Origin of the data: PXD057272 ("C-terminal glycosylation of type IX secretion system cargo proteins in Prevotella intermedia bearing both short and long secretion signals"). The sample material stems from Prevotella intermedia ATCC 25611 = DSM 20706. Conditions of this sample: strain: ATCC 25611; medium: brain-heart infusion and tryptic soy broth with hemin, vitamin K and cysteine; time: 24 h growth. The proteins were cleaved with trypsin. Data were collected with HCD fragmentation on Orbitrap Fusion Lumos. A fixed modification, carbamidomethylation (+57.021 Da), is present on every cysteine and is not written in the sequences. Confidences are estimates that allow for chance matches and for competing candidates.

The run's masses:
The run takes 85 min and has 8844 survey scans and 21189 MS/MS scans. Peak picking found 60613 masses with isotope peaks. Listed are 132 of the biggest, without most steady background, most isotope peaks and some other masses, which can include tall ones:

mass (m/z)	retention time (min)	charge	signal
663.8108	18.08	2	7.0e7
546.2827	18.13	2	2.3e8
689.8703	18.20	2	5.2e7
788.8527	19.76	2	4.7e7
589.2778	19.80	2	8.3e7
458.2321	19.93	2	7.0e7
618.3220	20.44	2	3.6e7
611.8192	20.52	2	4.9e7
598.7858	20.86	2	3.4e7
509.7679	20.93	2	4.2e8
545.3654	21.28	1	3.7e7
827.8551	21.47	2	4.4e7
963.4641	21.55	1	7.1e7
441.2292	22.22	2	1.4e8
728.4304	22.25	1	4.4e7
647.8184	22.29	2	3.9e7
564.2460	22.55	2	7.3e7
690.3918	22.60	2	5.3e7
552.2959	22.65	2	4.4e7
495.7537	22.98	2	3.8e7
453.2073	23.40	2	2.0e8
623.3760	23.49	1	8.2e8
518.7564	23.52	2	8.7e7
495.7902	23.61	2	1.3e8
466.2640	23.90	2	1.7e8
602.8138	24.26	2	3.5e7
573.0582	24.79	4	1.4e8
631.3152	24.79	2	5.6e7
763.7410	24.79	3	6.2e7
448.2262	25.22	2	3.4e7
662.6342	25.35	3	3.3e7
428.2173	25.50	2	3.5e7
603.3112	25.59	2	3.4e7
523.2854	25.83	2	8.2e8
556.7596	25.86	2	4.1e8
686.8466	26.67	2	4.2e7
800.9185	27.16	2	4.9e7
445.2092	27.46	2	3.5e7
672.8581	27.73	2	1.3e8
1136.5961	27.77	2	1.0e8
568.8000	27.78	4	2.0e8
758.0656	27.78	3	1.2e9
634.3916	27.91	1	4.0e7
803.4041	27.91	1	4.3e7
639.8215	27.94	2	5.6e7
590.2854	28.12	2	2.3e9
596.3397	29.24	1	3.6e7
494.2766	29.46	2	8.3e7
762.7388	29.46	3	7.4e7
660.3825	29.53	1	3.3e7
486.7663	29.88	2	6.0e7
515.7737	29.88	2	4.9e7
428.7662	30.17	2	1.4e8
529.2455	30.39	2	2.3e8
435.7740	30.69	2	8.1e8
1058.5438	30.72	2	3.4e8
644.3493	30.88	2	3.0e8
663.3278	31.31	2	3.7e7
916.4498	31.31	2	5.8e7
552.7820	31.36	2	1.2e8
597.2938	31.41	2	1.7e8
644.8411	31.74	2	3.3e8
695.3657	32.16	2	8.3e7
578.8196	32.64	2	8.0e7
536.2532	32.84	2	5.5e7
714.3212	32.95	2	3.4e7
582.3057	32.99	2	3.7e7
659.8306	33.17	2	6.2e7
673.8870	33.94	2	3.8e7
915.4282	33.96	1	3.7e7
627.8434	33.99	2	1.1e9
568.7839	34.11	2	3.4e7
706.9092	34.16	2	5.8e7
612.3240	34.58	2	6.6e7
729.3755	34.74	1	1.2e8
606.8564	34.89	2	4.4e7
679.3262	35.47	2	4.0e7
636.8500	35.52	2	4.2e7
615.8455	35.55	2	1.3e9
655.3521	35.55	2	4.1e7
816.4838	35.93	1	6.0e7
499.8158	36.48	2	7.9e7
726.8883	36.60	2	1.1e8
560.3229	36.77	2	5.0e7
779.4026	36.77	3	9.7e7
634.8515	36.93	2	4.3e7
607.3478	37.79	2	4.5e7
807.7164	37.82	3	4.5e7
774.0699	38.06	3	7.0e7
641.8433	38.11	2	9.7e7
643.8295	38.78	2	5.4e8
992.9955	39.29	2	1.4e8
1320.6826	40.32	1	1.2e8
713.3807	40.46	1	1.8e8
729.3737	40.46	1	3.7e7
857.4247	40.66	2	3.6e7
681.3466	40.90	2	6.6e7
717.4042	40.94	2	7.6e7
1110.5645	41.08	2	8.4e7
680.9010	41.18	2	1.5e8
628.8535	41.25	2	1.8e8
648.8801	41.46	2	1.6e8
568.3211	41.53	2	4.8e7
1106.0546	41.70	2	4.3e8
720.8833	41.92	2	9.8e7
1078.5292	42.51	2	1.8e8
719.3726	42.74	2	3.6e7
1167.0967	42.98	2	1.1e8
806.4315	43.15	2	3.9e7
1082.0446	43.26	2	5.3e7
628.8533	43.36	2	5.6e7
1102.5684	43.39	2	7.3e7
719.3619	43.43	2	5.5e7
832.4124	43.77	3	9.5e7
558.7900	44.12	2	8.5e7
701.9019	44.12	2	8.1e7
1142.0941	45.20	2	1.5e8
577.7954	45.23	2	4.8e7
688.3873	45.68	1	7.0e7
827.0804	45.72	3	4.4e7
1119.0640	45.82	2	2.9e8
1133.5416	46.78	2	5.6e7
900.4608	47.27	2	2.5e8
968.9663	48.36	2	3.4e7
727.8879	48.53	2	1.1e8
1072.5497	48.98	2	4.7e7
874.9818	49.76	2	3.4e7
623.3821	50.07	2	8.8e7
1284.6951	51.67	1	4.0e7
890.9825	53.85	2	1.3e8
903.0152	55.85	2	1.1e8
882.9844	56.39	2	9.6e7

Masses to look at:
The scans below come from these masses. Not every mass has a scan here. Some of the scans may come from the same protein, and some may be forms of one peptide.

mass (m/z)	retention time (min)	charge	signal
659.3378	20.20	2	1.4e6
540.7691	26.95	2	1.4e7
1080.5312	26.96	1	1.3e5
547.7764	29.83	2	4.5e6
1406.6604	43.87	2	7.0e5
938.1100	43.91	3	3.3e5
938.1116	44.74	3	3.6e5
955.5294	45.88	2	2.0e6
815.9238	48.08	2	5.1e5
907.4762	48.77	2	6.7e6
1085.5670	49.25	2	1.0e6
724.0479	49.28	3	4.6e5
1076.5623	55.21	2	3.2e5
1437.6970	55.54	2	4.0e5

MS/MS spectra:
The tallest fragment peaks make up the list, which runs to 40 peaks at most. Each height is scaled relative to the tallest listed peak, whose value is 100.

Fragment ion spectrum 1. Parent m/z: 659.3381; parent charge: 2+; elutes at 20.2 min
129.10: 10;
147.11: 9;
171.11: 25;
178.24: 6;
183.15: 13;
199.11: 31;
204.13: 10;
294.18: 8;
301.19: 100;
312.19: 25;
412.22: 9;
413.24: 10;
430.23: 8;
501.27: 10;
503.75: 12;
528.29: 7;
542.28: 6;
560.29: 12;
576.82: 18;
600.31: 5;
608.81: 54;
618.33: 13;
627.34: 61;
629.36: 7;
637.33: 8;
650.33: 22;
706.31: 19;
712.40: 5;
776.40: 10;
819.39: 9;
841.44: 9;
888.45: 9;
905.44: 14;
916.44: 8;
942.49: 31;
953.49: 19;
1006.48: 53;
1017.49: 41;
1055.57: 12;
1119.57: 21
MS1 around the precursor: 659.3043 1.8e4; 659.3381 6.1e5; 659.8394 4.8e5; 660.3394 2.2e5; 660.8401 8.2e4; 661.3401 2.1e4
Assigned peaks: 147.11 -> y1 +K; 204.13 -> y2 +G; 301.19 -> y3 +P; 430.23 -> y4 +E; 501.27 -> y5 +A; 629.36 -> y6 +K; 776.40 -> y7 +M(+15.99); 905.44 -> y8 +E; 1006.48 -> y9 +T; 503.75 -> y9++; 1119.57 -> y10 +I; 560.29 -> y10++; 608.81 -> y11++ +P; 199.11 -> b2 +TP; 312.19 -> b3 +I; 413.24 -> b4 +T; 542.28 -> b5 +E; 888.45 -> b8 +M(+15.99)KA; 1017.49 -> b9 +E; 129.10 -> y1-H2O; 412.22 -> y4-H2O; 712.40 -> y7-CH4SO; 841.44 -> y8-CH4SO; 942.49 -> y9-CH4SO; 1055.57 -> y10-CH4SO; 528.29 -> y10-CH4SO++; 576.82 -> y11-CH4SO++; 294.18 -> b3-H2O; 953.49 -> b9-CH4SO; 171.11 -> a2; 627.34 -> precursor-CH4SO++; 650.33 -> precursor-H2O++
Proposed peptide: TPITEM(+15.99)KAEPGK
Match confidence: almost certain, 99%
From: a variant or close relative of T9SS C-terminal target domain-containing protein (PI172_0392, A0AAD1F6E1)

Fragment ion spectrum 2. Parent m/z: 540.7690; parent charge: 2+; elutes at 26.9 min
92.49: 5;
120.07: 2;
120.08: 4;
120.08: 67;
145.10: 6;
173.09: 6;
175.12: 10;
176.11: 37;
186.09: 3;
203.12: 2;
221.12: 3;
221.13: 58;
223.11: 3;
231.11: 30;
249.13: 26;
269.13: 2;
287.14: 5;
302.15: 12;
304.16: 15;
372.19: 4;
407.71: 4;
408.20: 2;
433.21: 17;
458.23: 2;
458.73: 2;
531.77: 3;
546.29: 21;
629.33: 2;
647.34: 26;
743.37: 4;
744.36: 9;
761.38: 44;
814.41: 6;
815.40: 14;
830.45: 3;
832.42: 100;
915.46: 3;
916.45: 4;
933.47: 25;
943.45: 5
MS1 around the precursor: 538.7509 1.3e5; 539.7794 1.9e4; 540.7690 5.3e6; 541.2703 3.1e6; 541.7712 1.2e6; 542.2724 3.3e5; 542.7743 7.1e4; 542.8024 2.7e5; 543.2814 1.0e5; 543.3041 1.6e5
Assigned peaks: 175.12 -> y1 +R; 304.16 -> y2 +E; 433.21 -> y3 +E; 546.29 -> y4 +I; 647.34 -> y5 +T; 761.38 -> y6 +N; 832.42 -> y7 +A; 933.47 -> y8 +T; 249.13 -> b2 +FT; 287.14 -> y2-NH3; 629.33 -> y5-H2O; 743.37 -> y6-H2O; 744.36 -> y6-NH3; 372.19 -> y6-H2O++; 814.41 -> y7-H2O; 815.40 -> y7-NH3; 407.71 -> y7-H2O++; 408.20 -> y7-NH3++; 915.46 -> y8-H2O; 916.45 -> y8-NH3; 458.23 -> y8-H2O++; 458.73 -> y8-NH3++; 231.11 -> b2-H2O; 302.15 -> b3-H2O; 221.13 -> a2; 531.77 -> precursor-H2O++; 145.10 -> internal TA-CO; 173.09 -> internal TA; 120.08 -> F immonium
Proposed peptide: FTANTIEER
Match confidence: almost certain, 99%
From: a variant or close relative of T9SS C-terminal target domain-containing protein (PI172_0392, A0AAD1F6E1)

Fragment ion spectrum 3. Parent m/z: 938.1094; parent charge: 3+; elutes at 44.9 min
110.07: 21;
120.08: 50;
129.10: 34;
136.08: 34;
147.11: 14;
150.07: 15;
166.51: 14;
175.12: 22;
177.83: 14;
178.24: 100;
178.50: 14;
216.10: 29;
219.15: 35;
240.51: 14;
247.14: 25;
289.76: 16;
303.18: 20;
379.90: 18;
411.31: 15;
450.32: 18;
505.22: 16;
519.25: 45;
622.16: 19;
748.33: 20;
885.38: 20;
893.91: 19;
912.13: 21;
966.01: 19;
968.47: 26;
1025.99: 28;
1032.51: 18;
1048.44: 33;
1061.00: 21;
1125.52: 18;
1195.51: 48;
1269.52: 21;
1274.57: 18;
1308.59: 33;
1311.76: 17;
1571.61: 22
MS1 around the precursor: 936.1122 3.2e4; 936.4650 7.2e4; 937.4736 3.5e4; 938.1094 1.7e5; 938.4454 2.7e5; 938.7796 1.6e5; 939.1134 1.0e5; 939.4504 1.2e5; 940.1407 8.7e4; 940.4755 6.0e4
Assigned peaks: 175.12 -> y1 +R; 303.18 -> y2 +Q; 519.25 -> y4 +SE; 748.33 -> y6 +ND; 885.38 -> y7 +H; 1048.44 -> y8 +Y; 1195.51 -> y9 +F; 1308.59 -> y10 +L; 1061.00 -> y18++; 1125.52 -> y19++ +E; 247.14 -> b2 +FV; 1274.57 -> y22-H2O++; 219.15 -> a2; 216.10 -> internal NT; 110.07 -> H immonium; 120.08 -> F immonium; 136.08 -> Y immonium
Proposed peptide: FVNTTEADVNVNTVLFYHNDSEQR
Match confidence: highly likely, 90%
From: a variant or close relative of T9SS C-terminal target domain-containing protein (PI172_0392, A0AAD1F6E1)

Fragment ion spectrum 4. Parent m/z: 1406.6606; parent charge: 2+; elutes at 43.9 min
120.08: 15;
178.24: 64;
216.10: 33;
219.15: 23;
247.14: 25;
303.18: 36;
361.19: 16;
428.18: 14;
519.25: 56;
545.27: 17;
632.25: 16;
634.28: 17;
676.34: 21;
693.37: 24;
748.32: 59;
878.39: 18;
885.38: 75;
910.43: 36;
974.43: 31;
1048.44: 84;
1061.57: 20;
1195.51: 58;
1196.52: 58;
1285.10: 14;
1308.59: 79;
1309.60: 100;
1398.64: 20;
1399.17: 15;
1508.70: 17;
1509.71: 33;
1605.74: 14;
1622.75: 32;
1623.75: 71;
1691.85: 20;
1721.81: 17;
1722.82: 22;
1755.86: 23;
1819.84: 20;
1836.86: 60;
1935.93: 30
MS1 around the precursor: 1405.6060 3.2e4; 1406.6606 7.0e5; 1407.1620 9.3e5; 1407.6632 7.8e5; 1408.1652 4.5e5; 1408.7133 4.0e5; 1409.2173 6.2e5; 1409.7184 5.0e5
Same neutral mass as scan 3, at another charge. Recurring here: that scan's b2, y2, y4, y6, y7, y8, y9 and y10.
Assigned peaks: 303.18 -> y2 +QR; 519.25 -> y4 +SE; 634.28 -> y5 +D; 748.32 -> y6 +N; 885.38 -> y7 +H; 1048.44 -> y8 +Y; 1195.51 -> y9 +F; 1308.59 -> y10 +L; 1508.70 -> y12 +TV; 1622.75 -> y13 +N; 1721.81 -> y14 +V; 247.14 -> b2 +FV; 361.19 -> b3 +N; 878.39 -> b8; 545.27 -> b5-H2O; 219.15 -> a2; 216.10 -> internal NT; 120.08 -> F immonium; 1196.52 -> y9 isotope; 1309.60 -> y10 isotope; 1722.82 -> y14 isotope
Proposed peptide: FVNTTEADVNVNTVLFYHNDSEQR
Match confidence: almost certain, 99%
From: a variant or close relative of T9SS C-terminal target domain-containing protein (PI172_0392, A0AAD1F6E1)

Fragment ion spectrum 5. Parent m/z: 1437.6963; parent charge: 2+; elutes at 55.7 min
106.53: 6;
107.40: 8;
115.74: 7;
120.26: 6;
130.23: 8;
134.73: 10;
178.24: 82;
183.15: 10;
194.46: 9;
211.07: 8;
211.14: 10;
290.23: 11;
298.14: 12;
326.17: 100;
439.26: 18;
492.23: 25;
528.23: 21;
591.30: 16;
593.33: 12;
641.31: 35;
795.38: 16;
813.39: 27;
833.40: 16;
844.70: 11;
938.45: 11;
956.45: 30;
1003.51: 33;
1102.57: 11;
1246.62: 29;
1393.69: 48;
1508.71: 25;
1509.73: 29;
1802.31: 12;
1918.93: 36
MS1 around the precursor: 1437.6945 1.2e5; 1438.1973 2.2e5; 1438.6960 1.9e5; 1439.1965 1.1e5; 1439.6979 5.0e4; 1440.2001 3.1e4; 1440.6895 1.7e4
Assigned peaks: 492.23 -> y4; 591.30 -> y5 +V; 833.40 -> y7 +NQ; 1003.51 -> y9 +GI; 1102.57 -> y10 +V; 1246.62 -> y12 +GS; 1393.69 -> y13 +F; 1508.71 -> y14 +D; 1918.93 -> y18; 956.45 -> b9; 938.45 -> b9-H2O; 298.14 -> internal AEP; 326.17 -> internal PID; 439.26 -> internal PIDI
Proposed peptide: SEPIDITAEPAELDFGSVGINQVSEEK
Match confidence: highly likely, 90%
From: a variant or close relative of T9SS C-terminal target domain-containing protein (PI172_0392, A0AAD1F6E1)

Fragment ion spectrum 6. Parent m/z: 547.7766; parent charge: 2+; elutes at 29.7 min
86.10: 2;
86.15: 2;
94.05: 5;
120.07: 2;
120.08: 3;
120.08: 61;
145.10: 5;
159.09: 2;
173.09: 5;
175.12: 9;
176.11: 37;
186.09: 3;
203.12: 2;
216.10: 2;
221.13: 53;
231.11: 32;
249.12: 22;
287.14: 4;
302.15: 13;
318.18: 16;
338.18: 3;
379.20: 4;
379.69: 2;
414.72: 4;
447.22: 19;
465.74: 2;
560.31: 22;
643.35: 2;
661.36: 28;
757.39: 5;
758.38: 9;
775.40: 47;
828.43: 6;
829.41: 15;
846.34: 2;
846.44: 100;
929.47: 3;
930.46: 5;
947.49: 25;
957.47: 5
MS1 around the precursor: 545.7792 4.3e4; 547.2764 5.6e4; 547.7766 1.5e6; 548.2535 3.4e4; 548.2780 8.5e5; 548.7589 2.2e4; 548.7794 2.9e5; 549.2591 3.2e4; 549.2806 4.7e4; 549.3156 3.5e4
Against scan 2, this peptide measures about 14.02 Da heavier. Shared peaks include scan 2's b2 and y1. Shifted by that mass: scan 2's y2 to 318.18, y3 to 447.22, y4 to 560.31, y5 to 661.36, y6 to 775.40.
Assigned peaks: 175.12 -> y1 +R; 318.18 -> y2 +E(+14.02); 447.22 -> y3 +E; 560.31 -> y4 +I; 661.36 -> y5 +T; 775.40 -> y6 +N; 846.44 -> y7 +A; 947.49 -> y8 +T; 249.12 -> b2 +FT; 643.35 -> y5-H2O; 757.39 -> y6-H2O; 758.38 -> y6-NH3; 379.20 -> y6-H2O++; 379.69 -> y6-NH3++; 828.43 -> y7-H2O; 829.41 -> y7-NH3; 414.72 -> y7-H2O++; 929.47 -> y8-H2O; 930.46 -> y8-NH3; 465.74 -> y8-NH3++; 231.11 -> b2-H2O; 302.15 -> b3-H2O; 221.13 -> a2; 145.10 -> internal TA-CO; 173.09 -> internal TA; 216.10 -> internal NT; 287.14 -> internal TAN; 86.10 -> L/I immonium; 120.08 -> F immonium
Proposed peptide: FTANTIEE(+14.02)R
Match confidence: more likely than not, 75%
Other possibilities: FTANTIE(+14.02)ER, less likely, 15%
From: a variant or close relative of T9SS C-terminal target domain-containing protein (PI172_0392, A0AAD1F6E1)

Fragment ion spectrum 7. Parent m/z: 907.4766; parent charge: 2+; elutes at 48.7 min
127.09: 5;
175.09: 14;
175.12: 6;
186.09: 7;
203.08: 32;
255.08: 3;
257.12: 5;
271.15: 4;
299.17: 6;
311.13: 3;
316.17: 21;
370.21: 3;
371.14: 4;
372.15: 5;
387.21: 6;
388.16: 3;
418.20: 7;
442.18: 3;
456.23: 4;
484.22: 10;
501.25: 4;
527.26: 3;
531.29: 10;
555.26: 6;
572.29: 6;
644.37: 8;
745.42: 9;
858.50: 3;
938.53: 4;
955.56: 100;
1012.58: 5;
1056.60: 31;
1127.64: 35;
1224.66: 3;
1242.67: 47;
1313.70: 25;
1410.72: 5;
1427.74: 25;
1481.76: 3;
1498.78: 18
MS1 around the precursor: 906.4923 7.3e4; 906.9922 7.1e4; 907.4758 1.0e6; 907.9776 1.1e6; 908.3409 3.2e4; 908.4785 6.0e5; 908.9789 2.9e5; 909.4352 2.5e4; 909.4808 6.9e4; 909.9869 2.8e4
Assigned peaks: 175.12 -> y1 +R; 418.20 -> y3 +NE; 531.29 -> y4 +L; 644.37 -> y5 +L; 745.42 -> y6 +T; 858.50 -> y7 +L; 955.56 -> y8 +P; 1056.60 -> y9 +T; 1127.64 -> y10 +A; 1242.67 -> y11 +D; 1313.70 -> y12 +A; 1427.74 -> y13 +N; 1498.78 -> y14 +A; 203.08 -> b2 +AM; 316.17 -> b3 +I; 387.21 -> b4 +A; 501.25 -> b5 +N; 572.29 -> b6 +A; 938.53 -> y8-NH3; 1224.66 -> y11-H2O; 1410.72 -> y13-NH3; 1481.76 -> y14-NH3; 484.22 -> b5-NH3; 555.26 -> b6-NH3; 175.09 -> a2; 186.09 -> internal AN; 257.12 -> internal ANA; 299.17 -> internal IAN; 370.21 -> internal IANA; 372.15 -> internal ANAD
Proposed peptide: AMIANADATPLTLLNER
Match confidence: almost certain, 99%
From: a variant or close relative of T9SS C-terminal target domain-containing protein (PI172_0392, A0AAD1F6E1)

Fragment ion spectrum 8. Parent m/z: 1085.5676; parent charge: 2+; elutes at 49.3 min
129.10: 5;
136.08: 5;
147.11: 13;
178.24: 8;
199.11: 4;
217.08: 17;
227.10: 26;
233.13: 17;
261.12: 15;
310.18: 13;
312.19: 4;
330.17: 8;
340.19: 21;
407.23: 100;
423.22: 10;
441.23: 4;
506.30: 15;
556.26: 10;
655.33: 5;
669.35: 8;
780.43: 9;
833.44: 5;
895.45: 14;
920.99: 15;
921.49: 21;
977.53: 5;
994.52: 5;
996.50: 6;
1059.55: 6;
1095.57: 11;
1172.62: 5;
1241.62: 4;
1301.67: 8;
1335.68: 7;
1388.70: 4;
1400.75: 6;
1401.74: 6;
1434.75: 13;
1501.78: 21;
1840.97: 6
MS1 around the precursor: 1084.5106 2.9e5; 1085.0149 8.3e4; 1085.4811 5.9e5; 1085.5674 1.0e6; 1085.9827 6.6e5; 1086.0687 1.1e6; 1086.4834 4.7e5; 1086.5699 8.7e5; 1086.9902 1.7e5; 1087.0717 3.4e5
Assigned peaks: 147.11 -> y1 +K; 310.18 -> y2 +Y; 407.23 -> y3 +P; 506.30 -> y4 +V; 1301.67 -> y10; 1400.75 -> y11 +V; 1840.97 -> y15; 920.99 -> y15++; 977.53 -> y16++ +L; 217.08 -> b2 +TD; 330.17 -> b3 +L; 556.26 -> b5 +PE; 669.35 -> b6 +I; 1241.62 -> b11; 1388.70 -> b12 +F; 1501.78 -> b13 +L; 129.10 -> y1-H2O; 199.11 -> internal PE-CO; 227.10 -> internal PE; 233.13 -> internal PY-CO; 261.12 -> internal PY; 340.19 -> internal LPE; 441.23 -> internal PEIT; 655.33 -> internal PEITVD; 136.08 -> Y immonium; 921.49 -> y15++ isotope; 1401.74 -> y11 isotope
Proposed peptide: TDLPEITVDKEFLYVPYK
Match confidence: almost certain, 99%
From: a variant or close relative of T9SS C-terminal target domain-containing protein (PI172_0392, A0AAD1F6E1)

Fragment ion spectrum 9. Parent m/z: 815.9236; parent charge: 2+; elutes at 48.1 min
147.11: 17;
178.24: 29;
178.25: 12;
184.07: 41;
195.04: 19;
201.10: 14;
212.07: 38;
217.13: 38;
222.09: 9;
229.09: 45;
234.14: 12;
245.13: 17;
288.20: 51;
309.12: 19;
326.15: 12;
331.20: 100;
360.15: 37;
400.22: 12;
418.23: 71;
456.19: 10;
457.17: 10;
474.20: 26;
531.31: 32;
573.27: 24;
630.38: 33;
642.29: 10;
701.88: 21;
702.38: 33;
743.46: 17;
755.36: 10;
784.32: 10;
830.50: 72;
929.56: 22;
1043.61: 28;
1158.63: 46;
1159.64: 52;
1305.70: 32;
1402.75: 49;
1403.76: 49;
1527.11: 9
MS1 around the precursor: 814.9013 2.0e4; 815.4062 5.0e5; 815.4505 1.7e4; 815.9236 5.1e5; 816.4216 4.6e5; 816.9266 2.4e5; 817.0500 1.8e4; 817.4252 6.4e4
Assigned peaks: 147.11 -> y1 +K; 234.14 -> y2 +S; 331.20 -> y3 +P; 418.23 -> y4 +S; 531.31 -> y5 +L; 630.38 -> y6 +V; 743.46 -> y7 +I; 830.50 -> y8 +S; 929.56 -> y9 +V; 1043.61 -> y10 +N; 1158.63 -> y11 +D; 1305.70 -> y12 +F; 1402.75 -> y13 +P; 701.88 -> y13++; 229.09 -> b2 +NN; 326.15 -> b3 +P; 400.22 -> y4-H2O; 212.07 -> b2-NH3; 309.12 -> b3-NH3; 456.19 -> b4-NH3; 784.32 -> b7-NH3; 201.10 -> a2; 217.13 -> internal PF-CO; 245.13 -> internal PF; 360.15 -> internal PFD; 474.20 -> internal NPFD; 573.27 -> internal PFDNV; 702.38 -> y13++ isotope; 1159.64 -> y11 isotope; 1403.76 -> y13 isotope
Proposed peptide: NNPFDNVSIVLSPSK
Match confidence: almost certain, 99%
From: a variant or close relative of T9SS C-terminal target domain-containing protein (PI172_0392, A0AAD1F6E1)

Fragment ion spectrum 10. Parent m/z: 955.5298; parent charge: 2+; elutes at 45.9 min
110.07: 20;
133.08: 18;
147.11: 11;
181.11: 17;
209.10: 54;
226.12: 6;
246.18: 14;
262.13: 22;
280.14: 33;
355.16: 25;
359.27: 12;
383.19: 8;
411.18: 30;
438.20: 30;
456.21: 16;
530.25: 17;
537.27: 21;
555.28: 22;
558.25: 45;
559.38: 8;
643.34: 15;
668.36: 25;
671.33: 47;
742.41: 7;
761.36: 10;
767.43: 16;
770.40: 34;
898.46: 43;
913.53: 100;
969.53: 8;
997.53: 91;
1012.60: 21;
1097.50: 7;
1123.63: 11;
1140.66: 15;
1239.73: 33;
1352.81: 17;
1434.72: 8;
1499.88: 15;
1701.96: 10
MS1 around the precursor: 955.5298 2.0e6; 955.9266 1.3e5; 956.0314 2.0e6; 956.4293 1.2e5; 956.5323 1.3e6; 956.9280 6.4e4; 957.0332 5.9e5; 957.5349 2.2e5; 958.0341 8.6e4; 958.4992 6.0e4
Assigned peaks: 147.11 -> y1 +K; 246.18 -> y2 +V; 359.27 -> y3 +I; 559.38 -> y5 +TV; 913.53 -> y9; 1012.60 -> y10 +V; 1140.66 -> y11 +Q; 1239.73 -> y12 +V; 1352.81 -> y13 +I; 1499.88 -> y14 +F; 1701.96 -> y16 +AM; 209.10 -> b2 +HA; 280.14 -> b3 +A; 411.18 -> b4 +M; 558.25 -> b5 +F; 671.33 -> b6 +I; 770.40 -> b7 +V; 898.46 -> b8 +Q; 997.53 -> b9 +V; 1123.63 -> y11-NH3; 262.13 -> b3-H2O; 1434.72 -> b14-H2O; 181.11 -> a2; 383.19 -> a4; 530.25 -> a5; 643.34 -> a6; 742.41 -> a7; 969.53 -> a9; 226.12 -> internal PGA; 355.16 -> internal PGAE; 456.21 -> internal PGAET; 555.28 -> internal PGAETV; 110.07 -> H immonium
Proposed peptide: HAAMFIVQVPGAETVIVK
Match confidence: almost certain, 99%
From: a variant or close relative of T9SS C-terminal target domain-containing protein (PI172_0392, A0AAD1F6E1)

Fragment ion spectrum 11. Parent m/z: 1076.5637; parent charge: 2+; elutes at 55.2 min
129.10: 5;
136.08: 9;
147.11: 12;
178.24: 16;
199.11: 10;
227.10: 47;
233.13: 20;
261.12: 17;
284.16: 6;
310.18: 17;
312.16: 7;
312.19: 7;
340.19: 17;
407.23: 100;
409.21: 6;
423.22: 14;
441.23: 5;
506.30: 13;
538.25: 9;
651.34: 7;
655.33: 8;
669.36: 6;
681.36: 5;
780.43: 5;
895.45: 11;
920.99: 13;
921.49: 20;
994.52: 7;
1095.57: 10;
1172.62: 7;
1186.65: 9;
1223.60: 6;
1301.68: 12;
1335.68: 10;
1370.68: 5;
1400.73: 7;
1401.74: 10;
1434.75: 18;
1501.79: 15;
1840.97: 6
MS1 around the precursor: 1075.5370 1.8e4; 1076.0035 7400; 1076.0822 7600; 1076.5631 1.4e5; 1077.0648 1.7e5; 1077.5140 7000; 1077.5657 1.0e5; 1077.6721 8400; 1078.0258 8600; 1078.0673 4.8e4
Relative to scan 8, this peptide measures about 18.01 Da lighter. Shared peaks include that scan's y1, y2, y3, y4, y10, y15 and y15++. Moved by the same mass: scan 8's b3 to 312.16, b5 to 538.25, b6 to 651.34, b11 to 1223.60, b12 to 1370.68.
Assigned peaks: 147.11 -> y1 +K; 310.18 -> y2 +Y; 407.23 -> y3 +P; 506.30 -> y4 +V; 669.36 -> y5 +Y; 1186.65 -> y9; 1301.68 -> y10 +D; 1501.79 -> y12 +TV; 1840.97 -> y15 +PEI; 920.99 -> y15++; 312.16 -> b3 +TD(-18.01)L; 409.21 -> b4 +P; 538.25 -> b5 +E; 651.34 -> b6 +I; 1223.60 -> b11; 1370.68 -> b12 +F; 129.10 -> y1-H2O; 284.16 -> a3; 199.11 -> internal PE-CO; 227.10 -> internal PE; 233.13 -> internal PY-CO; 261.12 -> internal PY; 340.19 -> internal LPE; 441.23 -> internal PEIT; 655.33 -> internal PEITVD; 136.08 -> Y immonium; 921.49 -> y15++ isotope
Proposed peptide: TD(-18.01)LPEITVDKEFLYVPYK
Match confidence: about even, 60%
Other possibilities: T(-18.01)DLPEITVDKEFLYVPYK, less likely, 30%
From: a variant or close relative of T9SS C-terminal target domain-containing protein (PI172_0392, A0AAD1F6E1)

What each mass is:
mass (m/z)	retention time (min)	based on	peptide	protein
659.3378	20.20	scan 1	TPITEM(+15.99)KAEPGK	a variant or close relative of T9SS C-terminal target domain-containing protein (A0AAD1F6E1)
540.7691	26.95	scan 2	FTANTIEER	a variant or close relative of T9SS C-terminal target domain-containing protein (A0AAD1F6E1)
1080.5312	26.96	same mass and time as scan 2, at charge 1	FTANTIEER	a variant or close relative of T9SS C-terminal target domain-containing protein (A0AAD1F6E1)
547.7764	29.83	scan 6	FTANTIEE(+14.02)R (site uncertain)	a variant or close relative of T9SS C-terminal target domain-containing protein (A0AAD1F6E1)
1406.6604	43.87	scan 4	FVNTTEADVNVNTVLFYHNDSEQR	a variant or close relative of T9SS C-terminal target domain-containing protein (A0AAD1F6E1)
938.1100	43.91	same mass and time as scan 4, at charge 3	FVNTTEADVNVNTVLFYHNDSEQR	a variant or close relative of T9SS C-terminal target domain-containing protein (A0AAD1F6E1)
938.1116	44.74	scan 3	FVNTTEADVNVNTVLFYHNDSEQR	a variant or close relative of T9SS C-terminal target domain-containing protein (A0AAD1F6E1)
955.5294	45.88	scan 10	HAAMFIVQVPGAETVIVK	a variant or close relative of T9SS C-terminal target domain-containing protein (A0AAD1F6E1)
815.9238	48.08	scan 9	NNPFDNVSIVLSPSK	a variant or close relative of T9SS C-terminal target domain-containing protein (A0AAD1F6E1)
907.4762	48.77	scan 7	AMIANADATPLTLLNER	a variant or close relative of T9SS C-terminal target domain-containing protein (A0AAD1F6E1)
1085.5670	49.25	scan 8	TDLPEITVDKEFLYVPYK	a variant or close relative of T9SS C-terminal target domain-containing protein (A0AAD1F6E1)
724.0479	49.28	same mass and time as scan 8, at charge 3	TDLPEITVDKEFLYVPYK	a variant or close relative of T9SS C-terminal target domain-containing protein (A0AAD1F6E1)
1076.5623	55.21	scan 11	TD(-18.01)LPEITVDKEFLYVPYK (site uncertain)	a variant or close relative of T9SS C-terminal target domain-containing protein (A0AAD1F6E1)
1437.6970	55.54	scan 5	SEPIDITAEPAELDFGSVGINQVSEEK	a variant or close relative of T9SS C-terminal target domain-containing protein (A0AAD1F6E1)

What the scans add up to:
- Scans 1, 2, 3, 4, 5, 6, 7, 8, 9, 10 and 11: 8 peptides of T9SS C-terminal target domain-containing protein (PI172_0392, A0AAD1F6E1) or of its close relatives.